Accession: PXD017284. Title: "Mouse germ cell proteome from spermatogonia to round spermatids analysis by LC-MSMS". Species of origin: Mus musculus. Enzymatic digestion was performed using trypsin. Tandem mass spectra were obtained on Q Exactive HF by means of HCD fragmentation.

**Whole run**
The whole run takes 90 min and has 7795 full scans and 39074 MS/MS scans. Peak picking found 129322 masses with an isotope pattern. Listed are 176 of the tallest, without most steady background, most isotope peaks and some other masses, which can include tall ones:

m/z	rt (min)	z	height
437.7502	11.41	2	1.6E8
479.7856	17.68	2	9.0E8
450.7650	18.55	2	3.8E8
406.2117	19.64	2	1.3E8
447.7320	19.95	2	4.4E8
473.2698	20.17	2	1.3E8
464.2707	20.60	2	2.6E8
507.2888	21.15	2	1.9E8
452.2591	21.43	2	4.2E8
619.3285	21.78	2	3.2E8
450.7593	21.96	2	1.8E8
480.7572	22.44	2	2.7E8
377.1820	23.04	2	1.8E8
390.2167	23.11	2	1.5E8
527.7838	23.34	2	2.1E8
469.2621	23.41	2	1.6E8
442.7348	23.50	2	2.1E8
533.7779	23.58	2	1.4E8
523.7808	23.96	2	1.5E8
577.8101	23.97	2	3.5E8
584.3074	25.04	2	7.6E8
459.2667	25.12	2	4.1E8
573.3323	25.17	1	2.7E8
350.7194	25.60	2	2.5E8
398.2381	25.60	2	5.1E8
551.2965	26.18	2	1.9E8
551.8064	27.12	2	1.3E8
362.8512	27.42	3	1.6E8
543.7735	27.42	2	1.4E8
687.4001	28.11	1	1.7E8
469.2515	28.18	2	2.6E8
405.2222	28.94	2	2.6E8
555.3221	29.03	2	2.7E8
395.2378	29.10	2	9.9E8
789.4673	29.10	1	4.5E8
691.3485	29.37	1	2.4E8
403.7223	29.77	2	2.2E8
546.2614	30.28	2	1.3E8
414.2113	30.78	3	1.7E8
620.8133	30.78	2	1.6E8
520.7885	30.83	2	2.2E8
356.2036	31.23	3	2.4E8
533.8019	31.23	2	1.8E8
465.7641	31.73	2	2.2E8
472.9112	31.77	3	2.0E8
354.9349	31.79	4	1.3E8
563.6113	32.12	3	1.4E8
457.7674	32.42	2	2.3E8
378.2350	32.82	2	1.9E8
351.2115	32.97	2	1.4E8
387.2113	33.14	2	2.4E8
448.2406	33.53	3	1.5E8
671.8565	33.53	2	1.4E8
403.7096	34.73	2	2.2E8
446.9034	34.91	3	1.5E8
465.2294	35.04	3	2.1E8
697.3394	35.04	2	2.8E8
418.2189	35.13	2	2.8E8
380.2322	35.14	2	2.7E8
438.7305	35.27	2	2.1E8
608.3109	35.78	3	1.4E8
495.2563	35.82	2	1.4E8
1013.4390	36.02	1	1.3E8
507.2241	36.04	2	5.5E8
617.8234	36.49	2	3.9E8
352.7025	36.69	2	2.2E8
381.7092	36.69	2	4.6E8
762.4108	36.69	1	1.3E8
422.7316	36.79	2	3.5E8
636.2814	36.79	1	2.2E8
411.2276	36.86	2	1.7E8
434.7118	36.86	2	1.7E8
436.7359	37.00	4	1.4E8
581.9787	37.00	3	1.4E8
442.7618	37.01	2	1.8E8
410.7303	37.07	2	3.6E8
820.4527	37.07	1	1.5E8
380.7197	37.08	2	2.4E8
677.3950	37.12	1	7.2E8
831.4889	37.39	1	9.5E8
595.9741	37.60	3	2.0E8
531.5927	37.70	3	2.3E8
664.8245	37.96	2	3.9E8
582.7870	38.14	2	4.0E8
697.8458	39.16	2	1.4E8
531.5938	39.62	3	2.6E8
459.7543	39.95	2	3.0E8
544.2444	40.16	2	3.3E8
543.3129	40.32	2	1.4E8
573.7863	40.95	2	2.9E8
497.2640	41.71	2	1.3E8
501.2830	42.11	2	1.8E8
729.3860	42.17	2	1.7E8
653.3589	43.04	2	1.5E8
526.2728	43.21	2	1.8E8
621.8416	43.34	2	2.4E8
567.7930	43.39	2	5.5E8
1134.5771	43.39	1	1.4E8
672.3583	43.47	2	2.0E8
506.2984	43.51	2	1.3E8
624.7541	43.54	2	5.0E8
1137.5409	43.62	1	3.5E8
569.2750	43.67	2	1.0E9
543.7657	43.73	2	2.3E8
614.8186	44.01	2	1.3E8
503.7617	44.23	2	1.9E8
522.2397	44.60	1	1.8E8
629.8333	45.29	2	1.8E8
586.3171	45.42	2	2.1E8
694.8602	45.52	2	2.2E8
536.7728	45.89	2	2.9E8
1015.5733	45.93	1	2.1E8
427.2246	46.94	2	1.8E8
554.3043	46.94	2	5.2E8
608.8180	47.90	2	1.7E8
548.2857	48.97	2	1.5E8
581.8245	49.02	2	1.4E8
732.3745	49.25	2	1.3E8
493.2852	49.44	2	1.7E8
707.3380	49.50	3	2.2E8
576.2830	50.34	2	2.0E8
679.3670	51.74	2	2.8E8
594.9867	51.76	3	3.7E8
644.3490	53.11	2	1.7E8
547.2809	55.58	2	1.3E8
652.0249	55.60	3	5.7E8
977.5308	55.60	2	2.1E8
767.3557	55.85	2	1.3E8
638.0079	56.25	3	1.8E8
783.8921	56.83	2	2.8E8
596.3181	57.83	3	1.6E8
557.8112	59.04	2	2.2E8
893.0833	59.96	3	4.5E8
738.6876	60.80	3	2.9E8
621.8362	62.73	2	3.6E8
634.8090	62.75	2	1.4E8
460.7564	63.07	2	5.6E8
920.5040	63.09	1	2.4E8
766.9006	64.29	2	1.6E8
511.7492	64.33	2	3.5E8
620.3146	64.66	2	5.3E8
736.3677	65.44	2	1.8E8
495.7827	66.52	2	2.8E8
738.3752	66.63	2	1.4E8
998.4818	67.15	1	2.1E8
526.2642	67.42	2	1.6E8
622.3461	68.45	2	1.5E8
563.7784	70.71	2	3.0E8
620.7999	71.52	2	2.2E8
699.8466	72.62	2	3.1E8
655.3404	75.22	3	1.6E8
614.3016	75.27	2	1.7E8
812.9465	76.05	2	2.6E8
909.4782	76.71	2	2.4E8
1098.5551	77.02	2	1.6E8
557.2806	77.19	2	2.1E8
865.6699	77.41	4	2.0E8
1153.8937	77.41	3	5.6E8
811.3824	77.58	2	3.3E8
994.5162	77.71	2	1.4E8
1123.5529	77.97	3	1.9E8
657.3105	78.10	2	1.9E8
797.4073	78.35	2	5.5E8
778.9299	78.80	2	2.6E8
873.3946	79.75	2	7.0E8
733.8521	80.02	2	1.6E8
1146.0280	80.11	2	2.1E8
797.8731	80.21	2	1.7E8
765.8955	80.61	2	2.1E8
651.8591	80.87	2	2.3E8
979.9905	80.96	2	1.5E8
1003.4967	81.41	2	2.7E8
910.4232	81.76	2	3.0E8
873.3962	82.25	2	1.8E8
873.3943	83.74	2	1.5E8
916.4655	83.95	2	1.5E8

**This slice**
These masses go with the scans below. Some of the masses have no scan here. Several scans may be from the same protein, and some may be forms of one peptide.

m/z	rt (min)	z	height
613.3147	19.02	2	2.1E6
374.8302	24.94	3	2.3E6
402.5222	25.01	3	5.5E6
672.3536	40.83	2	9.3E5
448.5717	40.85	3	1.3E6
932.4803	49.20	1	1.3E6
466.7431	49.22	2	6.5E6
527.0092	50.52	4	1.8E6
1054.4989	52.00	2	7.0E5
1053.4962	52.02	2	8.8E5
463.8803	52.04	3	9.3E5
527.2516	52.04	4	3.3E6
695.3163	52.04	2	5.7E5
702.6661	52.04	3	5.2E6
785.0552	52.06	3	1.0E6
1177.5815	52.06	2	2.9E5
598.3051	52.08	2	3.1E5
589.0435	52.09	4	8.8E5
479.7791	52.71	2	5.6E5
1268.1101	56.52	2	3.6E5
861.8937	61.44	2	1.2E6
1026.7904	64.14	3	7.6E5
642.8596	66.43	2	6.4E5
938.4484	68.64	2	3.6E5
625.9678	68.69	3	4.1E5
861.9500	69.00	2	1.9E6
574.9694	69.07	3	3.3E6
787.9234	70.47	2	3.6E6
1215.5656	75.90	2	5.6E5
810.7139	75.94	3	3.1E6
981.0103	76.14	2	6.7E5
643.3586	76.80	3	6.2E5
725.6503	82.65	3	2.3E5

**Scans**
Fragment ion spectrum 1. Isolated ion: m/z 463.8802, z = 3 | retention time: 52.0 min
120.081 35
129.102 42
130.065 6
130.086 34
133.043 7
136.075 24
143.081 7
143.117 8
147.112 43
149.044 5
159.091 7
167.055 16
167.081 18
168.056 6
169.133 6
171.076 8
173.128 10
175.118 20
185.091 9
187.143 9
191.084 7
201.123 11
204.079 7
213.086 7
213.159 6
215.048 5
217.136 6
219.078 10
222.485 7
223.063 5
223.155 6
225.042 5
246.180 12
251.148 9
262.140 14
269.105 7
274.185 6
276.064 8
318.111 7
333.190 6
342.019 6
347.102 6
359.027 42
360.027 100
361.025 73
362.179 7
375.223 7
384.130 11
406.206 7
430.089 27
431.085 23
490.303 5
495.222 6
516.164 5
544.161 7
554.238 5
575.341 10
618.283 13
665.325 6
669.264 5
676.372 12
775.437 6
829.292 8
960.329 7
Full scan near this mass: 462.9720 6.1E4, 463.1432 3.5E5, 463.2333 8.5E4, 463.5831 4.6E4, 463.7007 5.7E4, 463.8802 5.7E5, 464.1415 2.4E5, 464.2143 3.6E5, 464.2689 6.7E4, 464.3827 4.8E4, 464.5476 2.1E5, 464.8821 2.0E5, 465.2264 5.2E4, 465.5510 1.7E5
Proposed sequence: AC(cam)DMHVADMLVK
How sure: 0.90
Lower-ranked matches: none
Matched peaks:
120.081 35 none
129.102 42 y1-H2O
130.065 6 none
130.086 34 y1-NH3
133.043 7 immonium C(cam)
136.075 24 none
143.081 7 none
143.117 8 none
147.112 43 y1
149.044 5 none
159.091 7 none
167.055 16 none
167.081 18 none
168.056 6 none
169.133 6 none
171.076 8 none
173.128 10 none
175.118 20 none
185.091 9 none
187.143 9 none
191.084 7 none
201.123 11 none
204.079 7 a2
213.086 7 none
213.159 6 none
215.048 5 none
217.136 6 none
219.078 10 none
222.485 7 none
223.063 5 none
223.155 6 none
225.042 5 none
246.180 12 y2
251.148 9 none
262.140 14 none
269.105 7 none
274.185 6 none
276.064 8 none
318.111 7 none
333.190 6 none
342.019 6 none
347.102 6 b3
359.027 42 none
360.027 100 none
361.025 73 none
362.179 7 none
375.223 7 none
384.130 11 none
406.206 7 none
430.089 27 none
431.085 23 none
490.303 5 y4
495.222 6 none
516.164 5 none
544.161 7 none
554.238 5 none
575.341 10 none
618.283 13 none
665.325 6 none
669.264 5 none
676.372 12 y6
775.437 6 y7
829.292 8 none
960.329 7 none

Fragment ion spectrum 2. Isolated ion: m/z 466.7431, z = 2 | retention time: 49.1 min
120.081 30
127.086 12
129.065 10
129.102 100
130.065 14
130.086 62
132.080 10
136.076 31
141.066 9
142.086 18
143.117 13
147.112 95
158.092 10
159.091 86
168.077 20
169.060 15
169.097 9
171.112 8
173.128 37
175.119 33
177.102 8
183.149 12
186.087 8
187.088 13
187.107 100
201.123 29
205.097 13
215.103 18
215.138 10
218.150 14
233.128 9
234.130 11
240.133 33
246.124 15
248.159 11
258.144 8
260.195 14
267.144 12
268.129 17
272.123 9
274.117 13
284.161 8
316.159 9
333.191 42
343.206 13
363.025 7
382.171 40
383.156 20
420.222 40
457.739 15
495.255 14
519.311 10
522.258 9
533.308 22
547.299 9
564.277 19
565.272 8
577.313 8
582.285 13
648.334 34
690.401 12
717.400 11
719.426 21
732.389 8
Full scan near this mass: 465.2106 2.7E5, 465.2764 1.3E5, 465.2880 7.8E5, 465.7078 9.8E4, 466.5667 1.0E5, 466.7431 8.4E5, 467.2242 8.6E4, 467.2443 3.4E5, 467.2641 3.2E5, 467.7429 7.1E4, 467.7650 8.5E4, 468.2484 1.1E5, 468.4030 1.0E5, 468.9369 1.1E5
Proposed sequence: QGVDLSWK
How sure: 0.99
Lower-ranked matches: none
Matched peaks:
120.081 30 none
127.086 12 none
129.065 10 none
129.102 100 y1-H2O
130.065 14 none
130.086 62 y1-NH3
132.080 10 none
136.076 31 none
141.066 9 none
142.086 18 none
143.117 13 none
147.112 95 y1
158.092 10 a2
159.091 86 immonium W
168.077 20 b2-H2O
169.060 15 b2-NH3
169.097 9 none
171.112 8 none
173.128 37 internal-LS-CO
175.119 33 none
177.102 8 none
183.149 12 none
186.087 8 b2
187.088 13 none
187.107 100 internal-VD-CO
201.123 29 internal-LS
205.097 13 none
215.103 18 internal-VD
215.138 10 none
218.150 14 none
233.128 9 none
234.130 11 none
240.133 33 none
246.124 15 internal-SW-CO
248.159 11 none
258.144 8 none
260.195 14 none
267.144 12 b3-H2O
268.129 17 b3-NH3
272.123 9 internal-GVD
274.117 13 internal-SW
284.161 8 none
316.159 9 y5-NH3^2
333.191 42 y2
343.206 13 none
363.025 7 none
382.171 40 b4-H2O
383.156 20 b4-NH3
420.222 40 y3
457.739 15 precursor-H2O^2
495.255 14 b5-H2O
519.311 10 none
522.258 9 none
533.308 22 y4
547.299 9 none
564.277 19 none
565.272 8 none
577.313 8 none
582.285 13 b6-H2O
648.334 34 y5
690.401 12 none
717.400 11 none
719.426 21 none
732.389 8 none

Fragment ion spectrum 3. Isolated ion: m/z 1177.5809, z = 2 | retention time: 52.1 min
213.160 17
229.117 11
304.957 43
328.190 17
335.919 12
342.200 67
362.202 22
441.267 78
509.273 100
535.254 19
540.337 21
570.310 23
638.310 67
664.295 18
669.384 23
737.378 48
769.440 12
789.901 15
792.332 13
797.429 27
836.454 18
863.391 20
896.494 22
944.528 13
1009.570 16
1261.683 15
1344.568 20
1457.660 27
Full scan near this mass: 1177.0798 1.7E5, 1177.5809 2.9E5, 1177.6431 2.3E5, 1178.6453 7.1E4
Proposed sequence: LLGYNVHVLHDQTAQEMQEK picked at isotope +1
How sure: 0.90
Lower-ranked matches: none
Matched peaks:
213.160 17 none
229.117 11 none
304.957 43 none
328.190 17 none
335.919 12 none
342.200 67 none
362.202 22 none
441.267 78 none
509.273 100 none
535.254 19 y4
540.337 21 none
570.310 23 none
638.310 67 none
664.295 18 y5
669.384 23 none
737.378 48 b13-NH3^2
769.440 12 none
789.901 15 none
792.332 13 none
797.429 27 b7
836.454 18 none
863.391 20 y7
896.494 22 b8
944.528 13 none
1009.570 16 b9
1261.683 15 b11
1344.568 20 y11
1457.660 27 y12

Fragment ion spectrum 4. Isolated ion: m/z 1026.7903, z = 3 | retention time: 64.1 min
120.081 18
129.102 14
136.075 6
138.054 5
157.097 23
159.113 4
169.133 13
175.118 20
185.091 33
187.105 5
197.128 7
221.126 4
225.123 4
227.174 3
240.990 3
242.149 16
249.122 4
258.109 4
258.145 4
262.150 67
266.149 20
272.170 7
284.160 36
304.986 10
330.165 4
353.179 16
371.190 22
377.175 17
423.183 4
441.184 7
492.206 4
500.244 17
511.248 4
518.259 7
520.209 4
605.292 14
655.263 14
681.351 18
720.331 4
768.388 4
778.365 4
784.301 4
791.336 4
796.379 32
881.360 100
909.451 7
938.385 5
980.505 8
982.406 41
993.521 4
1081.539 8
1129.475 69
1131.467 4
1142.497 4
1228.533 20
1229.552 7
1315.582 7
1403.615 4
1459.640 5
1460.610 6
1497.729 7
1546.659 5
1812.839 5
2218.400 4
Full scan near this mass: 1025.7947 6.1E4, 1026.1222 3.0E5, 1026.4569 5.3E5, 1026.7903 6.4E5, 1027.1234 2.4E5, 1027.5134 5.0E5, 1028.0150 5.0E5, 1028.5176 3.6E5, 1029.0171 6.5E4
Proposed sequence: SPVSFSPTDHSLSTSSGSSVFTPEYDDSR picked at isotope +2
How sure: 0.99
Lower-ranked matches: none
Matched peaks:
120.081 18 immonium F
129.102 14 none
136.075 6 immonium Y
138.054 5 none
157.097 23 a2
159.113 4 internal-VS-CO
169.133 13 internal-PV-CO
175.118 20 y1
185.091 33 b2
187.105 5 internal-VS
197.128 7 internal-PV
221.126 4 internal-FT-CO
225.123 4 none
227.174 3 none
240.990 3 none
242.149 16 none
249.122 4 internal-FT
258.109 4 none
258.145 4 none
262.150 67 y2
266.149 20 b3-H2O
272.170 7 none
284.160 36 b3
304.986 10 none
330.165 4 none
353.179 16 b4-H2O
371.190 22 b4
377.175 17 y3
423.183 4 none
441.184 7 y7^2
492.206 4 y4
500.244 17 b5-H2O
511.248 4 none
518.259 7 b5
520.209 4 none
605.292 14 b6
655.263 14 y5
681.351 18 none
720.331 4 none
768.388 4 none
778.365 4 none
784.301 4 y6
791.336 4 none
796.379 32 none
881.360 100 y7
909.451 7 none
938.385 5 none
980.505 8 none
982.406 41 y8
993.521 4 none
1081.539 8 none
1129.475 69 y9
1131.467 4 none
1142.497 4 b11
1228.533 20 y10
1229.552 7 none
1315.582 7 y11
1403.615 4 none
1459.640 5 y13
1460.610 6 none
1497.729 7 none
1546.659 5 y14
1812.839 5 none
2218.400 4 none

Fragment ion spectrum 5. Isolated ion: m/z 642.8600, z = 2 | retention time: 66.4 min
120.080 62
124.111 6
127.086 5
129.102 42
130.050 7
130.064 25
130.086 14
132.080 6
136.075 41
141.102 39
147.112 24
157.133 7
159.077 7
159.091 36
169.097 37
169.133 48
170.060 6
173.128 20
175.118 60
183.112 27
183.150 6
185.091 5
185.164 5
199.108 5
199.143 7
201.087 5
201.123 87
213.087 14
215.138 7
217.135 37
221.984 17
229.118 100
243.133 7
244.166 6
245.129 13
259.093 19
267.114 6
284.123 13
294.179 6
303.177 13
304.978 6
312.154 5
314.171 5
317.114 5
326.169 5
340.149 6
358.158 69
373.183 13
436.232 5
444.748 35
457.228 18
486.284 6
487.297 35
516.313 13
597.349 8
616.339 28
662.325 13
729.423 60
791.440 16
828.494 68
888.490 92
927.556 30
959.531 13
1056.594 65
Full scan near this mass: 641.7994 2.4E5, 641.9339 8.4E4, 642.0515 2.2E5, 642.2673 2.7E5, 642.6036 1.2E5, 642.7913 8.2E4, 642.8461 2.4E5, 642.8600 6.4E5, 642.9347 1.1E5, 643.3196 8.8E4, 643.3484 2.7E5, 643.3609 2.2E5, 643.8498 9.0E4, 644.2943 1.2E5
Proposed sequence: VEEVVLEAIGAR
How sure: 0.99
Lower-ranked matches: none
Matched peaks:
120.080 62 none
124.111 6 none
127.086 5 none
129.102 42 none
130.050 7 none
130.064 25 none
130.086 14 none
132.080 6 none
136.075 41 none
141.102 39 none
147.112 24 none
157.133 7 none
159.077 7 none
159.091 36 none
169.097 37 none
169.133 48 none
170.060 6 none
173.128 20 none
175.118 60 y1
183.112 27 none
183.150 6 none
185.091 5 none
185.164 5 none
199.108 5 none
199.143 7 internal-VV
201.087 5 internal-EA
201.123 87 a2
213.087 14 none
215.138 7 internal-LE-CO
217.135 37 none
221.984 17 none
229.118 100 b2
243.133 7 internal-LE
244.166 6 none
245.129 13 none
259.093 19 internal-EE
267.114 6 none
284.123 13 none
294.179 6 none
303.177 13 y3
304.978 6 none
312.154 5 none
314.171 5 internal-LEA
317.114 5 none
326.169 5 none
340.149 6 b3-H2O
358.158 69 b3
373.183 13 none
436.232 5 none
444.748 35 none
457.228 18 b4
486.284 6 none
487.297 35 y5
516.313 13 none
597.349 8 none
616.339 28 y6
662.325 13 none
729.423 60 y7
791.440 16 none
828.494 68 y8
888.490 92 none
927.556 30 y9
959.531 13 none
1056.594 65 y10

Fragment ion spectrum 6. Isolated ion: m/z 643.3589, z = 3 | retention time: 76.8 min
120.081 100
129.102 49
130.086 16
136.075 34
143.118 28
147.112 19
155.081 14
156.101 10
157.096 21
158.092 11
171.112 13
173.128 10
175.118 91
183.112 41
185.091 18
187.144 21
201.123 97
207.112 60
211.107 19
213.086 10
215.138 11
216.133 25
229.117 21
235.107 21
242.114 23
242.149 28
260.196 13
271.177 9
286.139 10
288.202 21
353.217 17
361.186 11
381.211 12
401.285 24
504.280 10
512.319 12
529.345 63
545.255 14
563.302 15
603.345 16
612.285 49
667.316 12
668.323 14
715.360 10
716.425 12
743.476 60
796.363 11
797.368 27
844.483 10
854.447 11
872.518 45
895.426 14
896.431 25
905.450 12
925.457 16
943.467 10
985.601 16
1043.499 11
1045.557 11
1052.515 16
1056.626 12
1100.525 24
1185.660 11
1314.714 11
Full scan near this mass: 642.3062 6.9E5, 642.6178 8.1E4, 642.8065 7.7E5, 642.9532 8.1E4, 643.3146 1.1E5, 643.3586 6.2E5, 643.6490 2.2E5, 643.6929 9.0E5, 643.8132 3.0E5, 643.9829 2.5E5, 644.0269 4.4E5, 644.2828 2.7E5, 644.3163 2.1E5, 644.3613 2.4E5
Proposed sequence: EVGISKEEALETLQILR
How sure: 0.99
Lower-ranked matches: none
Matched peaks:
120.081 100 none
129.102 49 none
130.086 16 none
136.075 34 none
143.118 28 none
147.112 19 none
155.081 14 none
156.101 10 none
157.096 21 none
158.092 11 y1-NH3
171.112 13 none
173.128 10 none
175.118 91 y1
183.112 41 none
185.091 18 none
187.144 21 none
201.123 97 a2
207.112 60 none
211.107 19 b2-H2O
213.086 10 none
215.138 11 none
216.133 25 none
229.117 21 b2
235.107 21 none
242.114 23 none
242.149 28 none
260.196 13 none
271.177 9 y2-NH3
286.139 10 b3
288.202 21 y2
353.217 17 none
361.186 11 none
381.211 12 b4-H2O
401.285 24 y3
504.280 10 none
512.319 12 y4-NH3
529.345 63 y4
545.255 14 none
563.302 15 none
603.345 16 none
612.285 49 none
667.316 12 none
668.323 14 none
715.360 10 none
716.425 12 none
743.476 60 y6
796.363 11 none
797.368 27 none
844.483 10 none
854.447 11 none
872.518 45 y7
895.426 14 none
896.431 25 none
905.450 12 none
925.457 16 b9-H2O
943.467 10 b9
985.601 16 y8
1043.499 11 none
1045.557 11 none
1052.515 16 none
1056.626 12 none
1100.525 24 none
1185.660 11 none
1314.714 11 y11

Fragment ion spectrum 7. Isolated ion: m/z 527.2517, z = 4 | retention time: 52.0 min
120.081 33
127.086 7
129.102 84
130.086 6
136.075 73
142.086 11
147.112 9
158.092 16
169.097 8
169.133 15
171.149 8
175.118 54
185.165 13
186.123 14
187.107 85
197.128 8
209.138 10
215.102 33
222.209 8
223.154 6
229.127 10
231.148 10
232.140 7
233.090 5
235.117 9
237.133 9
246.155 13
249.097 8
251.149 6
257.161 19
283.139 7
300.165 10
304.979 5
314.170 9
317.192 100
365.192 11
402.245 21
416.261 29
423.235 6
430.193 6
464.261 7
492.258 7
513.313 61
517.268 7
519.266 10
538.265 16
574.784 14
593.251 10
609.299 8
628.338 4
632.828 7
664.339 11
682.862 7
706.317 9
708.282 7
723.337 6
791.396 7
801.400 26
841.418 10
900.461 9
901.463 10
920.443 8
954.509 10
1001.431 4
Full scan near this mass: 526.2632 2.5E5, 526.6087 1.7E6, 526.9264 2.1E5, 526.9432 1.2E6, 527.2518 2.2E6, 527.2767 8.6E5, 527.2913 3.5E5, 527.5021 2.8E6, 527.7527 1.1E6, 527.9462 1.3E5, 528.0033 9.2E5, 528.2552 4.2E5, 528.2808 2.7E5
Proposed sequence: KFFDANYDGKEYDPVAAR
How sure: 0.99
Lower-ranked matches: none
Matched peaks:
120.081 33 immonium F
127.086 7 none
129.102 84 none
130.086 6 none
136.075 73 immonium Y
142.086 11 none
147.112 9 none
158.092 16 y1-NH3
169.097 8 none
169.133 15 internal-PV-CO
171.149 8 none
175.118 54 y1
185.165 13 none
186.123 14 internal-GK
187.107 85 none
197.128 8 internal-PV
209.138 10 none
215.102 33 none
222.209 8 none
223.154 6 none
229.127 10 y2-NH3
231.148 10 none
232.140 7 none
233.090 5 none
235.117 9 none
237.133 9 none
246.155 13 y2
249.097 8 none
251.149 6 none
257.161 19 y5^2
283.139 7 none
300.165 10 y3-NH3
304.979 5 none
314.170 9 none
317.192 100 y3
365.192 11 none
402.245 21 none
416.261 29 y4
423.235 6 b3
430.193 6 internal-DGKE
464.261 7 none
492.258 7 none
513.313 61 y5
517.268 7 none
519.266 10 none
538.265 16 b4
574.784 14 none
593.251 10 none
609.299 8 b5
628.338 4 y6
632.828 7 none
664.339 11 none
682.862 7 none
706.317 9 b6-NH3
708.282 7 none
723.337 6 b6
791.396 7 y7
801.400 26 none
841.418 10 none
900.461 9 none
901.463 10 none
920.443 8 y8
954.509 10 none
1001.431 4 b8

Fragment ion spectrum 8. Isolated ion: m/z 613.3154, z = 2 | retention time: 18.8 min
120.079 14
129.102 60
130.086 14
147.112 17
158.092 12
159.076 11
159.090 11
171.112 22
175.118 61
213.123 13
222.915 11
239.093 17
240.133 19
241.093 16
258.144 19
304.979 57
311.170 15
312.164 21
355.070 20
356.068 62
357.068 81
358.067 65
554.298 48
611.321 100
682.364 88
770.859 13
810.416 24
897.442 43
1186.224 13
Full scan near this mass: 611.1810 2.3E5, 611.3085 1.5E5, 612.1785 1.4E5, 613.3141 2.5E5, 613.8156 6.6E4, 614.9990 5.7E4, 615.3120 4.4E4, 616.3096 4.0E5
Proposed sequence: LGSASQAGPPGGAR
How sure: 0.99
Lower-ranked matches: none
Matched peaks:
120.079 14 none
129.102 60 none
130.086 14 none
147.112 17 none
158.092 12 y1-NH3
159.076 11 internal-SA
159.090 11 none
171.112 22 b2
175.118 61 y1
213.123 13 none
222.915 11 none
239.093 17 none
240.133 19 b3-H2O
241.093 16 none
258.144 19 b3
304.979 57 none
311.170 15 b4-H2O
312.164 21 none
355.070 20 none
356.068 62 none
357.068 81 none
358.067 65 none
554.298 48 y6
611.321 100 y7
682.364 88 y8
770.859 13 none
810.416 24 y9
897.442 43 y10
1186.224 13 none

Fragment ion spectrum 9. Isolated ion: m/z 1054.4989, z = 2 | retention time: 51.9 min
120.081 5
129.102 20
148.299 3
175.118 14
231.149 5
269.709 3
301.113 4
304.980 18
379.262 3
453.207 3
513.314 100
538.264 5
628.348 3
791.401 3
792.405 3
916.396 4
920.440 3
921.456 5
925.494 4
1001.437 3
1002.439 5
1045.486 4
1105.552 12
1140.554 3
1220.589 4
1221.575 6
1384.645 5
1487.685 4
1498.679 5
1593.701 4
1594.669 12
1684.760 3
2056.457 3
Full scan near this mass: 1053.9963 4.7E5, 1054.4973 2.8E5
Proposed sequence: KFFDANYDGKEYDPVAAR picked at isotope +2
How sure: 0.85
Lower-ranked matches: none
Matched peaks:
120.081 5 immonium F
129.102 20 none
148.299 3 none
175.118 14 y1
231.149 5 none
269.709 3 none
301.113 4 internal-DAN
304.980 18 none
379.262 3 none
453.207 3 none
513.314 100 y5
538.264 5 b4
628.348 3 y6
791.401 3 y7
792.405 3 y7 M+1
916.396 4 none
920.440 3 y8
921.456 5 none
925.494 4 none
1001.437 3 b8
1002.439 5 b8 M+1
1045.486 4 none
1105.552 12 y10
1140.554 3 none
1220.589 4 y11
1221.575 6 none
1384.645 5 none
1487.685 4 none
1498.679 5 none
1593.701 4 b13
1594.669 12 none
1684.760 3 none
2056.457 3 none

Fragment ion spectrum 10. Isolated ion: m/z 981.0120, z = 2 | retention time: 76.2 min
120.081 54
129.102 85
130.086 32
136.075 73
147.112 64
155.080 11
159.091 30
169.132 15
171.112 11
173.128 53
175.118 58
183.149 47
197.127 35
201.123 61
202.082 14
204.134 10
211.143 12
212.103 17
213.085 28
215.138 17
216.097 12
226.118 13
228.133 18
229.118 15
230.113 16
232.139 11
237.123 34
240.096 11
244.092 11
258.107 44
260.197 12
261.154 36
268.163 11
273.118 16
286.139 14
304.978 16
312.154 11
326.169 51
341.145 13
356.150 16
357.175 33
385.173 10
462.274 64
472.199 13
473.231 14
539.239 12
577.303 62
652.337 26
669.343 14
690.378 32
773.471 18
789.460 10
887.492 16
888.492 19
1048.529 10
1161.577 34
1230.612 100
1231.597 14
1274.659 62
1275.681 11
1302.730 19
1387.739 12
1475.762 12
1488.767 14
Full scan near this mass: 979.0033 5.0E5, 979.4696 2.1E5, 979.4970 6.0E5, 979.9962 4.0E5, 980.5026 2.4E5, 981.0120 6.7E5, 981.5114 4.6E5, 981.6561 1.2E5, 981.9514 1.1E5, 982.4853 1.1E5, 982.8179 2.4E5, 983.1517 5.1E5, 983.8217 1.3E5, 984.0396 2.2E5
Proposed sequence: SLSNATIINEEVLN(deam)AMLK
How sure: 0.99
Lower-ranked matches: none
Matched peaks:
120.081 54 none
129.102 85 y1-H2O
130.086 32 y1-NH3
136.075 73 none
147.112 64 y1
155.080 11 none
159.091 30 none
169.132 15 none
171.112 11 none
173.128 53 a2
175.118 58 none
183.149 47 none
197.127 35 none
201.123 61 b2
202.082 14 none
204.134 10 none
211.143 12 none
212.103 17 none
213.085 28 none
215.138 17 none
216.097 12 none
226.118 13 none
228.133 18 none
229.118 15 none
230.113 16 none
232.139 11 none
237.123 34 none
240.096 11 none
244.092 11 none
258.107 44 none
260.197 12 y2
261.154 36 none
268.163 11 none
273.118 16 internal-SNA
286.139 14 none
304.978 16 none
312.154 11 none
326.169 51 none
341.145 13 none
356.150 16 none
357.175 33 internal-INE
385.173 10 b4-NH3
462.274 64 y4
472.199 13 internal-NEEV
473.231 14 b5
539.239 12 none
577.303 62 y5
652.337 26 none
669.343 14 none
690.378 32 y6
773.471 18 none
789.460 10 y7
887.492 16 none
888.492 19 none
1048.529 10 none
1161.577 34 y10
1230.612 100 none
1231.597 14 none
1274.659 62 y11
1275.681 11 none
1302.730 19 none
1387.739 12 y12
1475.762 12 none
1488.767 14 none

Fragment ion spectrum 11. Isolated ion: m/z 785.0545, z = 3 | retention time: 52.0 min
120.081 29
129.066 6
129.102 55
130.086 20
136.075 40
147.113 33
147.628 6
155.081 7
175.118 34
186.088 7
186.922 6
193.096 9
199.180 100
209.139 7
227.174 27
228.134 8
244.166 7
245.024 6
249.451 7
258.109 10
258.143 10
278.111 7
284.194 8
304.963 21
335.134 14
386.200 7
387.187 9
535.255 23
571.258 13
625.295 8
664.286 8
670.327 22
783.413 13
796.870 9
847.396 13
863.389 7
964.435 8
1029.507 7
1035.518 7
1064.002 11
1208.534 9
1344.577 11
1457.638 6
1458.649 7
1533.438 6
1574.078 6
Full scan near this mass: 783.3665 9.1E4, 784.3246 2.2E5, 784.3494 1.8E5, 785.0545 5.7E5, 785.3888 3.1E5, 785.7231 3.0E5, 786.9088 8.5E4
Proposed sequence: LLGYNVHVLHDQTAQEMQEK
How sure: 0.90
Lower-ranked matches: none
Matched peaks:
120.081 29 none
129.066 6 none
129.102 55 y1-H2O
130.086 20 y1-NH3
136.075 40 immonium Y
147.113 33 y1
147.628 6 none
155.081 7 none
175.118 34 none
186.088 7 none
186.922 6 none
193.096 9 none
199.180 100 a2
209.139 7 none
227.174 27 b2
228.134 8 none
244.166 7 none
245.024 6 none
249.451 7 none
258.109 10 internal-QE
258.143 10 y2-H2O
278.111 7 internal-YN
284.194 8 b3
304.963 21 none
335.134 14 internal-GYN
386.200 7 y3-H2O
387.187 9 y3-NH3
535.255 23 y4
571.258 13 none
625.295 8 none
664.286 8 y5
670.327 22 none
783.413 13 none
796.870 9 none
847.396 13 y14^2
863.389 7 y7
964.435 8 y8
1029.507 7 none
1035.518 7 none
1064.002 11 y18^2
1208.534 9 none
1344.577 11 y11
1457.638 6 none
1458.649 7 none
1533.438 6 none
1574.078 6 none

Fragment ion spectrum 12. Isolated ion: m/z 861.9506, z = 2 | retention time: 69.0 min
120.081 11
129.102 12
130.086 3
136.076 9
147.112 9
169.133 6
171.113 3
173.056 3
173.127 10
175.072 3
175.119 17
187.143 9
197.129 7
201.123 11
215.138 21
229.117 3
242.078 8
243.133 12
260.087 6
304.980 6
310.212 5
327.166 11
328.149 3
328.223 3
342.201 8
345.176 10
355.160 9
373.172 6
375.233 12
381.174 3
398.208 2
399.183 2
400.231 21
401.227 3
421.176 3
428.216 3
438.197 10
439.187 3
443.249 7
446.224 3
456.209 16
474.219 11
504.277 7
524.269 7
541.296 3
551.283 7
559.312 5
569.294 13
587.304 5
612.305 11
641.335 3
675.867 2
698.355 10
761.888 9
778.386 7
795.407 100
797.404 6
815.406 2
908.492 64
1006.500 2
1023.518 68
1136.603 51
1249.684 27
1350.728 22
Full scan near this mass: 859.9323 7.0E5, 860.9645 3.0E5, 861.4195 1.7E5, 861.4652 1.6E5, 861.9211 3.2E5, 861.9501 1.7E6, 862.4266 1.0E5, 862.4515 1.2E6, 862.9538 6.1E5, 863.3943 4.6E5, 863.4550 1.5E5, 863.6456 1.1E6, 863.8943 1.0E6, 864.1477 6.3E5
Proposed sequence: GN(deam)SLTLIDLPGHESLR
How sure: 0.98
Lower-ranked matches: none
Matched peaks:
120.081 11 none
129.102 12 none
130.086 3 none
136.076 9 none
147.112 9 none
169.133 6 none
171.113 3 none
173.056 3 b2
173.127 10 internal-SL-CO
175.072 3 none
175.119 17 y1
187.143 9 internal-LT-CO
197.129 7 internal-LT-H2O
201.123 11 internal-SL
215.138 21 internal-LT
229.117 3 internal-ID
242.078 8 b3-H2O
243.133 12 none
260.087 6 b3
304.980 6 none
310.212 5 internal-LTL-H2O
327.166 11 none
328.149 3 none
328.223 3 internal-LTL
342.201 8 internal-LID
345.176 10 a4
355.160 9 b4-H2O
373.172 6 b4
375.233 12 y3
381.174 3 none
398.208 2 none
399.183 2 none
400.231 21 none
401.227 3 none
421.176 3 none
428.216 3 none
438.197 10 none
439.187 3 none
443.249 7 internal-TLID
446.224 3 a5
456.209 16 b5-H2O
474.219 11 b5
504.277 7 y4
524.269 7 none
541.296 3 none
551.283 7 none
559.312 5 none
569.294 13 b6-H2O
587.304 5 b6
612.305 11 none
641.335 3 y5
675.867 2 y12^2
698.355 10 y6
761.888 9 none
778.386 7 y7-NH3
795.407 100 y7
797.404 6 b8-H2O
815.406 2 b8
908.492 64 y8
1006.500 2 y9-NH3
1023.518 68 y9
1136.603 51 y10
1249.684 27 y11
1350.728 22 y12

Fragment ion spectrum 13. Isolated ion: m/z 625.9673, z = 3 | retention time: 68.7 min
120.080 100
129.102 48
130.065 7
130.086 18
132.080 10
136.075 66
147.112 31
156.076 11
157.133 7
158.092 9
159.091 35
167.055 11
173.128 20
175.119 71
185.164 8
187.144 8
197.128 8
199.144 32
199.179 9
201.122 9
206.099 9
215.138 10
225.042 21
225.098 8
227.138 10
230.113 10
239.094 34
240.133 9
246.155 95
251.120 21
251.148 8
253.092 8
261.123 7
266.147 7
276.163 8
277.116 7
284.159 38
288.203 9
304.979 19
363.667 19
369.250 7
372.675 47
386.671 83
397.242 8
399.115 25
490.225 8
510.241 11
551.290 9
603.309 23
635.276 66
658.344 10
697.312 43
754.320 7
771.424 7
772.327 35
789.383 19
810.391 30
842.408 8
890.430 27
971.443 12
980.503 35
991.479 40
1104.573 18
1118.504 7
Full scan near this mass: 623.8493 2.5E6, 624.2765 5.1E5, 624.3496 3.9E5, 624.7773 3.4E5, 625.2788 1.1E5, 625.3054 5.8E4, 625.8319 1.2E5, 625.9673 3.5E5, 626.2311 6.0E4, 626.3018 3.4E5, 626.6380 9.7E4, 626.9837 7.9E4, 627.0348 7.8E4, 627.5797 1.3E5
Proposed sequence: RDTFN(deam)HLTTWLEDAR
How sure: 0.90
Lower-ranked matches: none
Matched peaks:
120.080 100 immonium F
129.102 48 none
130.065 7 none
130.086 18 none
132.080 10 none
136.075 66 none
147.112 31 none
156.076 11 none
157.133 7 none
158.092 9 y1-NH3
159.091 35 immonium W
167.055 11 none
173.128 20 none
175.119 71 y1
185.164 8 none
187.144 8 internal-LT-CO
197.128 8 internal-LT-H2O
199.144 32 none
199.179 9 none
201.122 9 none
206.099 9 none
215.138 10 internal-LT
225.042 21 none
225.098 8 internal-N(deam)H-CO
227.138 10 none
230.113 10 none
239.094 34 none
240.133 9 none
246.155 95 y2
251.120 21 none
251.148 8 internal-HL
253.092 8 internal-N(deam)H
261.123 7 none
266.147 7 none
276.163 8 none
277.116 7 none
284.159 38 none
288.203 9 none
304.979 19 none
363.667 19 none
369.250 7 none
372.675 47 none
386.671 83 b6^2
397.242 8 none
399.115 25 none
490.225 8 y4
510.241 11 none
551.290 9 none
603.309 23 y5
635.276 66 b5
658.344 10 none
697.312 43 none
754.320 7 b6-H2O
771.424 7 none
772.327 35 b6
789.383 19 y6
810.391 30 none
842.408 8 none
890.430 27 y7
971.443 12 none
980.503 35 none
991.479 40 y8
1104.573 18 y9
1118.504 7 none

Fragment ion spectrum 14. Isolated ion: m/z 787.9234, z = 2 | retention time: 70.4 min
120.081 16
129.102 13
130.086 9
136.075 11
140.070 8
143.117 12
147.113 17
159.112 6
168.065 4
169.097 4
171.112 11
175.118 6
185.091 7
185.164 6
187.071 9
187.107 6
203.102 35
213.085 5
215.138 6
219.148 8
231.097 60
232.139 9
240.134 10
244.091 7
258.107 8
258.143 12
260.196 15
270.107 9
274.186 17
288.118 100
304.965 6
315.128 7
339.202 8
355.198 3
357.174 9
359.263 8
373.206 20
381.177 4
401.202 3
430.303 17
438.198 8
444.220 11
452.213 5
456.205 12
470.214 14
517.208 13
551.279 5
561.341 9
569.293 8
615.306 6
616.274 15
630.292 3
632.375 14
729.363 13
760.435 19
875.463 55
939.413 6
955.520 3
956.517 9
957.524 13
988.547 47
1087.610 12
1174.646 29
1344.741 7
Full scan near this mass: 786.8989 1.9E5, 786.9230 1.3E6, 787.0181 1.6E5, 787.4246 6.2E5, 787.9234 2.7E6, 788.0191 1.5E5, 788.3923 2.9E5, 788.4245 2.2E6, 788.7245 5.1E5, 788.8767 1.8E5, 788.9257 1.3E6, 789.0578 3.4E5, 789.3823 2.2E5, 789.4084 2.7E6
Proposed sequence: TEGLSVLN(deam)QAMAVIK
How sure: 0.99
Lower-ranked matches: none
Matched peaks:
120.081 16 none
129.102 13 y1-H2O
130.086 9 y1-NH3
136.075 11 none
140.070 8 none
143.117 12 internal-GL-CO
147.113 17 y1
159.112 6 internal-SV-CO
168.065 4 none
169.097 4 internal-SV-H2O
171.112 11 internal-GL
175.118 6 none
185.091 7 none
185.164 6 none
187.071 9 internal-EG
187.107 6 internal-SV
203.102 35 a2
213.085 5 b2-H2O
215.138 6 none
219.148 8 none
231.097 60 b2
232.139 9 none
240.134 10 internal-GLS-H2O
244.091 7 internal-N(deam)Q
258.107 8 none
258.143 12 internal-GLS
260.196 15 y2
270.107 9 b3-H2O
274.186 17 none
288.118 100 b3
304.965 6 none
315.128 7 internal-N(deam)QA
339.202 8 none
355.198 3 none
357.174 9 internal-LN(deam)Q
359.263 8 y3
373.206 20 a4
381.177 4 none
401.202 3 b4
430.303 17 y4
438.198 8 none
444.220 11 none
452.213 5 none
456.205 12 none
470.214 14 none
517.208 13 none
551.279 5 none
561.341 9 y5
569.293 8 b6-H2O
615.306 6 none
616.274 15 none
630.292 3 none
632.375 14 y6
729.363 13 none
760.435 19 y7
875.463 55 y8
939.413 6 none
955.520 3 none
956.517 9 none
957.524 13 none
988.547 47 y9
1087.610 12 y10
1174.646 29 y11
1344.741 7 y13

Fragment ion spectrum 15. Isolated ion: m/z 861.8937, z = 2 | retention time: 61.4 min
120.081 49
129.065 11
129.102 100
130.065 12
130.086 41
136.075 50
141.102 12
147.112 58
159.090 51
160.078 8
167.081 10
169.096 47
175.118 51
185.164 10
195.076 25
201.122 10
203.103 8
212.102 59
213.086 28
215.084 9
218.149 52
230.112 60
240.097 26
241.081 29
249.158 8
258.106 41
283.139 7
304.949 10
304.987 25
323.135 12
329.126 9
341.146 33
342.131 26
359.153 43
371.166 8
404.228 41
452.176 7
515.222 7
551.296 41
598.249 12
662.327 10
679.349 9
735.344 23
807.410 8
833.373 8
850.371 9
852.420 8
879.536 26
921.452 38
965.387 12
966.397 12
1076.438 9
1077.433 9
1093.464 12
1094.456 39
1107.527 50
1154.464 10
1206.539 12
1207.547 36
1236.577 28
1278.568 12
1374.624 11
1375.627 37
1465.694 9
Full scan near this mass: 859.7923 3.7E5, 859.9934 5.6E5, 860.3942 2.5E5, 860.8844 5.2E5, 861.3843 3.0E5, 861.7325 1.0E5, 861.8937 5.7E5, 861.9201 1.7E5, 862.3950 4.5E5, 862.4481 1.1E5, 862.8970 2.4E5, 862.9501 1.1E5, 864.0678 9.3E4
Proposed sequence: QETQEWNQQFWAK
How sure: 0.99
Lower-ranked matches: none
Matched peaks:
120.081 49 immonium F
129.065 11 none
129.102 100 y1-H2O
130.065 12 none
130.086 41 y1-NH3
136.075 50 none
141.102 12 none
147.112 58 y1
159.090 51 immonium W
160.078 8 none
167.081 10 none
169.096 47 none
175.118 51 none
185.164 10 none
195.076 25 none
201.122 10 y2-NH3
203.103 8 none
212.102 59 none
213.086 28 none
215.084 9 none
218.149 52 y2
230.112 60 a2
240.097 26 b2-H2O
241.081 29 b2-NH3
249.158 8 none
258.106 41 b2
283.139 7 none
304.949 10 none
304.987 25 none
323.135 12 none
329.126 9 none
341.146 33 b3-H2O
342.131 26 b3-NH3
359.153 43 b3
371.166 8 internal-NQQ
404.228 41 y3
452.176 7 none
515.222 7 none
551.296 41 y4
598.249 12 b5-H2O
662.327 10 y5-NH3
679.349 9 y5
735.344 23 none
807.410 8 y6
833.373 8 none
850.371 9 none
852.420 8 none
879.536 26 none
921.452 38 y7
965.387 12 none
966.397 12 none
1076.438 9 none
1077.433 9 none
1093.464 12 none
1094.456 39 none
1107.527 50 y8
1154.464 10 none
1206.539 12 none
1207.547 36 none
1236.577 28 y9
1278.568 12 none
1374.624 11 none
1375.627 37 none
1465.694 9 y11

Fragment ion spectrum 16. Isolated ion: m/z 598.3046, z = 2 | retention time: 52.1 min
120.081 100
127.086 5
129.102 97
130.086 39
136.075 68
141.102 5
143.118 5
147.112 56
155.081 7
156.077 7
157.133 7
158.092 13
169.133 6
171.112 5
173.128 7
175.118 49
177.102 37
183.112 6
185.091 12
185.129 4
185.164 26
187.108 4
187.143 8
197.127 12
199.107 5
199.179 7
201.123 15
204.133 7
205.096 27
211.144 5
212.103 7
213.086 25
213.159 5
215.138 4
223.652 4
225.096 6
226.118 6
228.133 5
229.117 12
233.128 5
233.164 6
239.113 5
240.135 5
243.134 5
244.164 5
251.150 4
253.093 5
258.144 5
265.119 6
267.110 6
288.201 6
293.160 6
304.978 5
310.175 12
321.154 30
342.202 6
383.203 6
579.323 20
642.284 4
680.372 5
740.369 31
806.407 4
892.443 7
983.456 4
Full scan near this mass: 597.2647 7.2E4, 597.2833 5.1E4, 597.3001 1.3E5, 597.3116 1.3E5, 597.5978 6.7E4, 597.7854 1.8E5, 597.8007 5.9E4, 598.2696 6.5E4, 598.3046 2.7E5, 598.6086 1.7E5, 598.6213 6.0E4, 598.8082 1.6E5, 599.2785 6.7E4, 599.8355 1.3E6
Proposed sequence: unassigned

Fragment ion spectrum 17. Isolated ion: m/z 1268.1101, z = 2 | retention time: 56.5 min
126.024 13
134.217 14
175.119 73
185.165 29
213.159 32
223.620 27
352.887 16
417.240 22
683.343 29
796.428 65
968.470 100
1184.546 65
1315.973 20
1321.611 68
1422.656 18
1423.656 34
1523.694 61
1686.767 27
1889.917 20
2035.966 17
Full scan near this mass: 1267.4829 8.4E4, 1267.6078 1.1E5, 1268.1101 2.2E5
Proposed sequence: IVANTFTTYTTHTDGDIHELER picked at isotope +1
How sure: 0.99
Lower-ranked matches: none
Matched peaks:
126.024 13 none
134.217 14 none
175.119 73 y1
185.165 29 a2
213.159 32 b2
223.620 27 none
352.887 16 none
417.240 22 y3
683.343 29 y5
796.428 65 y6
968.470 100 y8
1184.546 65 y10
1315.973 20 none
1321.611 68 y11
1422.656 18 y12
1423.656 34 y12 M+1
1523.694 61 y13
1686.767 27 y14
1889.917 20 none
2035.966 17 none

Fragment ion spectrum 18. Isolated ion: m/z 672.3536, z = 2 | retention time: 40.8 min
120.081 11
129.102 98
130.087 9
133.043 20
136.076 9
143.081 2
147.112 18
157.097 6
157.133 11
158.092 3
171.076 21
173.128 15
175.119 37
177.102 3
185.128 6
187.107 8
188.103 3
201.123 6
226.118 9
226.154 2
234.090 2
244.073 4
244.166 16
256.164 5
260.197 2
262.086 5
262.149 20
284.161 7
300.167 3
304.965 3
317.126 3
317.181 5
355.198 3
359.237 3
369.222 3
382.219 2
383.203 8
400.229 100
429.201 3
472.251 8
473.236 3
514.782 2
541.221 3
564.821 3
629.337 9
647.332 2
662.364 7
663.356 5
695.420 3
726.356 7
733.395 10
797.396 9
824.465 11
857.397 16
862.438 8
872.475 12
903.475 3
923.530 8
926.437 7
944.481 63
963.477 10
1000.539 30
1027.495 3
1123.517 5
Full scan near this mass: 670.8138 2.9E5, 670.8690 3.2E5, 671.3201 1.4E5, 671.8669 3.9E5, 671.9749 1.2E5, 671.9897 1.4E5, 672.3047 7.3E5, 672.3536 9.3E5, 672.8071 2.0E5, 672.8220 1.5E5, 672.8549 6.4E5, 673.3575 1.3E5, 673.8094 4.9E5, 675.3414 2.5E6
Proposed sequence: SIDRPFIDPQR
How sure: 0.99
Lower-ranked matches: none
Matched peaks:
120.081 11 immonium F
129.102 98 none
130.087 9 none
133.043 20 none
136.076 9 none
143.081 2 none
147.112 18 none
157.097 6 none
157.133 11 none
158.092 3 y1-NH3
171.076 21 none
173.128 15 a2
175.119 37 y1
177.102 3 none
185.128 6 none
187.107 8 none
188.103 3 none
201.123 6 b2
226.118 9 none
226.154 2 none
234.090 2 none
244.073 4 none
244.166 16 none
256.164 5 none
260.197 2 none
262.086 5 none
262.149 20 none
284.161 7 none
300.167 3 none
304.965 3 none
317.126 3 none
317.181 5 none
355.198 3 none
359.237 3 none
369.222 3 none
382.219 2 y3-H2O
383.203 8 y3-NH3
400.229 100 y3
429.201 3 none
472.251 8 b4
473.236 3 internal-PFID
514.782 2 y8^2
541.221 3 none
564.821 3 none
629.337 9 none
647.332 2 none
662.364 7 none
663.356 5 precursor-H2O^2
695.420 3 none
726.356 7 none
733.395 10 none
797.396 9 none
824.465 11 none
857.397 16 none
862.438 8 none
872.475 12 none
903.475 3 none
923.530 8 none
926.437 7 none
944.481 63 b8
963.477 10 none
1000.539 30 none
1027.495 3 none
1123.517 5 none

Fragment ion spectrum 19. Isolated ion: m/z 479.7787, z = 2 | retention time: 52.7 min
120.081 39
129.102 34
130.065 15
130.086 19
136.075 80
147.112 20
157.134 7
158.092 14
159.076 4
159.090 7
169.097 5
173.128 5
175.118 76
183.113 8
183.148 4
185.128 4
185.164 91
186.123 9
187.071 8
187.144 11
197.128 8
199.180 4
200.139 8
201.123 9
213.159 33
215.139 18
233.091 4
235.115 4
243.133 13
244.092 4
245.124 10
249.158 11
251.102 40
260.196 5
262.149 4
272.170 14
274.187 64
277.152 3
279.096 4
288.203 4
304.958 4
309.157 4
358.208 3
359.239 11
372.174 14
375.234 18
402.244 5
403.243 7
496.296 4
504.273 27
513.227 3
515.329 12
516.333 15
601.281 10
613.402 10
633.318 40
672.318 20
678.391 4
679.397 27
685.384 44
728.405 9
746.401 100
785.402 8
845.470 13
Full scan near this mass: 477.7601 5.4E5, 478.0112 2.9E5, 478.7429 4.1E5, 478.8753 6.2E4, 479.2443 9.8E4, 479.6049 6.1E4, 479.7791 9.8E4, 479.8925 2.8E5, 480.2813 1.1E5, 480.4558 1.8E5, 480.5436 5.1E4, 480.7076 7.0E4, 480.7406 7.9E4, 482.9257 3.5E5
Proposed sequence: LVLEELSR
How sure: 0.99
Lower-ranked matches: none
Matched peaks:
120.081 39 none
129.102 34 none
130.065 15 none
130.086 19 none
136.075 80 none
147.112 20 none
157.134 7 none
158.092 14 y1-NH3
159.076 4 none
159.090 7 none
169.097 5 none
173.128 5 internal-LS-CO
175.118 76 y1
183.113 8 internal-LS-H2O
183.148 4 none
185.128 4 none
185.164 91 a2
186.123 9 none
187.071 8 none
187.144 11 none
197.128 8 none
199.180 4 none
200.139 8 none
201.123 9 internal-LS
213.159 33 b2
215.139 18 internal-LE-CO
233.091 4 none
235.115 4 none
243.133 13 internal-LE
244.092 4 none
245.124 10 y2-NH3
249.158 11 none
251.102 40 none
260.196 5 none
262.149 4 y2
272.170 14 none
274.187 64 none
277.152 3 none
279.096 4 none
288.203 4 none
304.958 4 none
309.157 4 none
358.208 3 y3-NH3
359.239 11 none
372.174 14 internal-LEE
375.234 18 y3
402.244 5 none
403.243 7 none
496.296 4 none
504.273 27 y4
513.227 3 none
515.329 12 none
516.333 15 none
601.281 10 none
613.402 10 none
633.318 40 y5
672.318 20 none
678.391 4 none
679.397 27 b6-H2O
685.384 44 none
728.405 9 none
746.401 100 y6
785.402 8 none
845.470 13 y7

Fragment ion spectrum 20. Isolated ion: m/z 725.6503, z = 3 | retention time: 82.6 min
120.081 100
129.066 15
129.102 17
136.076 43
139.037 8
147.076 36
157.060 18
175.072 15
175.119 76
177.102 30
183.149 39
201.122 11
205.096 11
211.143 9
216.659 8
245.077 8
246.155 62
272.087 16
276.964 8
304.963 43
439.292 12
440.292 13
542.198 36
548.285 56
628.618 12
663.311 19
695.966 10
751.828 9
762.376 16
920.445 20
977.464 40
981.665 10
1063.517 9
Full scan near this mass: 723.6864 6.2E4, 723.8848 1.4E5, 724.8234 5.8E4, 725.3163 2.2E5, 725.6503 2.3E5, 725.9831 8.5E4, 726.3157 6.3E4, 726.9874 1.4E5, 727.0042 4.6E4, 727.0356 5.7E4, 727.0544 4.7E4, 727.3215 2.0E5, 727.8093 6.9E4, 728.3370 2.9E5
Proposed sequence: not identified

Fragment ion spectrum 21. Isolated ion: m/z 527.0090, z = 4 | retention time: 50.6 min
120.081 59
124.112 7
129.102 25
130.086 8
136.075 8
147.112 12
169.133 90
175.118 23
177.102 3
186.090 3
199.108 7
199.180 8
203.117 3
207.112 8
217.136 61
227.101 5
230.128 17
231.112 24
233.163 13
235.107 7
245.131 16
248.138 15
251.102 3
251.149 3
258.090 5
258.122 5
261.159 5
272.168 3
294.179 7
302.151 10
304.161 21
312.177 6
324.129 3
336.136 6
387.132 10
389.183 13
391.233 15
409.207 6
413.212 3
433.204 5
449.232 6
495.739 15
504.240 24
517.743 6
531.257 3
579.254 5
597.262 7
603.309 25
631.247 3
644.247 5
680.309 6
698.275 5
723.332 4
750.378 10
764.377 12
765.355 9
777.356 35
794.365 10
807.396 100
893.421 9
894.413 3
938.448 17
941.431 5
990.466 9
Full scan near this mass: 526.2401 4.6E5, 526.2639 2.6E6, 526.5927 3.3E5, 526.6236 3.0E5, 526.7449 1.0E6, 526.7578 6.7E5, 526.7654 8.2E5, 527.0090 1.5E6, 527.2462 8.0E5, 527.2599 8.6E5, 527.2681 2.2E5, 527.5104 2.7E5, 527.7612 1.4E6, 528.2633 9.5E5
Proposed sequence: EGHSSVVSFLAPESDLHHR picked at isotope +1
How sure: 0.99
Lower-ranked matches: none
Matched peaks:
120.081 59 immonium F
124.112 7 none
129.102 25 none
130.086 8 none
136.075 8 none
147.112 12 none
169.133 90 none
175.118 23 y1
177.102 3 none
186.090 3 none
199.108 7 none
199.180 8 none
203.117 3 none
207.112 8 none
217.136 61 none
227.101 5 none
230.128 17 none
231.112 24 none
233.163 13 none
235.107 7 none
245.131 16 none
248.138 15 none
251.102 3 none
251.149 3 none
258.090 5 none
258.122 5 none
261.159 5 none
272.168 3 none
294.179 7 none
302.151 10 none
304.161 21 none
312.177 6 y2
324.129 3 b3
336.136 6 none
387.132 10 none
389.183 13 none
391.233 15 none
409.207 6 none
413.212 3 none
433.204 5 none
449.232 6 y3
495.739 15 y8^2
504.240 24 none
517.743 6 none
531.257 3 y9^2
579.254 5 b6-H2O
597.262 7 b6
603.309 25 none
631.247 3 none
644.247 5 none
680.309 6 none
698.275 5 none
723.332 4 none
750.378 10 none
764.377 12 y6
765.355 9 b8-H2O
777.356 35 none
794.365 10 none
807.396 100 none
893.421 9 y7
894.413 3 none
938.448 17 none
941.431 5 none
990.466 9 y8

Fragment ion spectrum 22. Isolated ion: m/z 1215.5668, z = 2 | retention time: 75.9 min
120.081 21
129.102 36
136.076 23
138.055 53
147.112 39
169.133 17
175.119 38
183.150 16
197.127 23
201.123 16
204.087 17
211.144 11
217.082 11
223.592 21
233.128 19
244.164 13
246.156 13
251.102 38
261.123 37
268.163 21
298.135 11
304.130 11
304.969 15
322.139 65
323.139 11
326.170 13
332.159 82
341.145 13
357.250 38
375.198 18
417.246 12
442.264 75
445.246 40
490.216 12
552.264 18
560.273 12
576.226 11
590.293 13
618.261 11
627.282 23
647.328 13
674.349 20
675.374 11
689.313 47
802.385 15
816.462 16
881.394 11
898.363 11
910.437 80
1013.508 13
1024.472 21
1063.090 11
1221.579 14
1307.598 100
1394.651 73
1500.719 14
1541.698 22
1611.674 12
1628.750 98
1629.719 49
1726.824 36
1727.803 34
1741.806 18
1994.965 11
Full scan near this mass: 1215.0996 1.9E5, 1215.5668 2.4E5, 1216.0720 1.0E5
Proposed sequence: IEDPYAISFSPWNPSVHDEAR
How sure: 0.99
Lower-ranked matches: none
Matched peaks:
120.081 21 immonium F
129.102 36 none
136.076 23 immonium Y
138.055 53 none
147.112 39 none
169.133 17 none
175.119 38 y1
183.150 16 none
197.127 23 none
201.123 16 none
204.087 17 none
211.144 11 none
217.082 11 none
223.592 21 none
233.128 19 none
244.164 13 none
246.156 13 y2
251.102 38 none
261.123 37 none
268.163 21 none
298.135 11 none
304.130 11 internal-SFS-H2O
304.969 15 none
322.139 65 internal-SFS
323.139 11 none
326.170 13 none
332.159 82 internal-PYA
341.145 13 none
357.250 38 none
375.198 18 y3
417.246 12 none
442.264 75 none
445.246 40 internal-PYAI
490.216 12 y4
552.264 18 none
560.273 12 none
576.226 11 none
590.293 13 none
618.261 11 none
627.282 23 y5
647.328 13 none
674.349 20 none
675.374 11 none
689.313 47 b6
802.385 15 b7
816.462 16 none
881.394 11 none
898.363 11 none
910.437 80 y8
1013.508 13 none
1024.472 21 y9
1063.090 11 none
1221.579 14 none
1307.598 100 y11
1394.651 73 y12
1500.719 14 none
1541.698 22 y13
1611.674 12 none
1628.750 98 y14
1629.719 49 none
1726.824 36 none
1727.803 34 none
1741.806 18 y15
1994.965 11 none

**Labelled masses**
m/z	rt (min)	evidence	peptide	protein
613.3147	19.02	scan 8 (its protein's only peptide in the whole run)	LGSASQAGPPGGAR	Foxj2 (rests on one peptide)
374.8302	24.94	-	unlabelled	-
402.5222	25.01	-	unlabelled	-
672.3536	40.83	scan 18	SIDRPFIDPQR	Vps18
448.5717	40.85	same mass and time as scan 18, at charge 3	SIDRPFIDPQR	Vps18
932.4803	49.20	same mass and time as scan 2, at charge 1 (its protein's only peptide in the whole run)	QGVDLSWK	Pgap1 (rests on one peptide)
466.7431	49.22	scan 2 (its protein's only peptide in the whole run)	QGVDLSWK	Pgap1 (rests on one peptide)
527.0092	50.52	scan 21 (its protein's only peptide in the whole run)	EGHSSVVSFLAPESDLHHR picked at isotope +1	Cdkn2d (rests on one peptide)
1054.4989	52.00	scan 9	KFFDANYDGKEYDPVAAR picked at isotope +2	Mapre1
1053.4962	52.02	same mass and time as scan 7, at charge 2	KFFDANYDGKEYDPVAAR	Mapre1
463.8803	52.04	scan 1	AC(cam)DMHVADMLVK	Casp2
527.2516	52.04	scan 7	KFFDANYDGKEYDPVAAR	Mapre1
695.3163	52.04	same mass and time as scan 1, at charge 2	AC(cam)DMHVADMLVK	Casp2
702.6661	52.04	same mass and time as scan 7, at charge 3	KFFDANYDGKEYDPVAAR	Mapre1
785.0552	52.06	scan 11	LLGYNVHVLHDQTAQEMQEK	Casp2
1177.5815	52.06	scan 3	LLGYNVHVLHDQTAQEMQEK picked at isotope +1	Casp2
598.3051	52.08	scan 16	unlabelled	-
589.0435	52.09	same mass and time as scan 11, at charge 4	LLGYNVHVLHDQTAQEMQEK	Casp2
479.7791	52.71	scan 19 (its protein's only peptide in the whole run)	LVLEELSR	Ybey (rests on one peptide)
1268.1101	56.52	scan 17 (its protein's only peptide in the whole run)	IVANTFTTYTTHTDGDIHELER picked at isotope +1	Nfxl1 (rests on one peptide)
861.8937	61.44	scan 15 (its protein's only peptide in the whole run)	QETQEWNQQFWAK	Coa8 (rests on one peptide)
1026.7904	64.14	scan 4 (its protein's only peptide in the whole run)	SPVSFSPTDHSLSTSSGSSVFTPEYDDSR picked at isotope +2	Map3k2 (rests on one peptide)
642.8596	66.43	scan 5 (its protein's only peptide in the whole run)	VEEVVLEAIGAR	Palm3 (rests on one peptide)
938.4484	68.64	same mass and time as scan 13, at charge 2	RDTFN(deam)HLTTWLEDAR	Rab2a
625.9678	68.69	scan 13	RDTFN(deam)HLTTWLEDAR	Rab2a
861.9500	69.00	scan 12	GN(deam)SLTLIDLPGHESLR	Srprb
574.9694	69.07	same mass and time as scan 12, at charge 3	GN(deam)SLTLIDLPGHESLR	Srprb
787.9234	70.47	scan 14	TEGLSVLN(deam)QAMAVIK	Eif2s1
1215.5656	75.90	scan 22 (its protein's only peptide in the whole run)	IEDPYAISFSPWNPSVHDEAR	Aktip (rests on one peptide)
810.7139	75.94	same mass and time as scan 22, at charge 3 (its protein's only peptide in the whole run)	IEDPYAISFSPWNPSVHDEAR	Aktip (rests on one peptide)
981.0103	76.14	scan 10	SLSNATIINEEVLN(deam)AMLK	Srp54
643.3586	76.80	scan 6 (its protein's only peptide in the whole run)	EVGISKEEALETLQILR	Rad51c (rests on one peptide)
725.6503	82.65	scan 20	unlabelled	-

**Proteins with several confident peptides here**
- Scans 1, 3 and 11: 2 peptides of Caspase-2 (Casp2, P29594). These scans cover residues 235-254 and 398-409 of its 452 residues.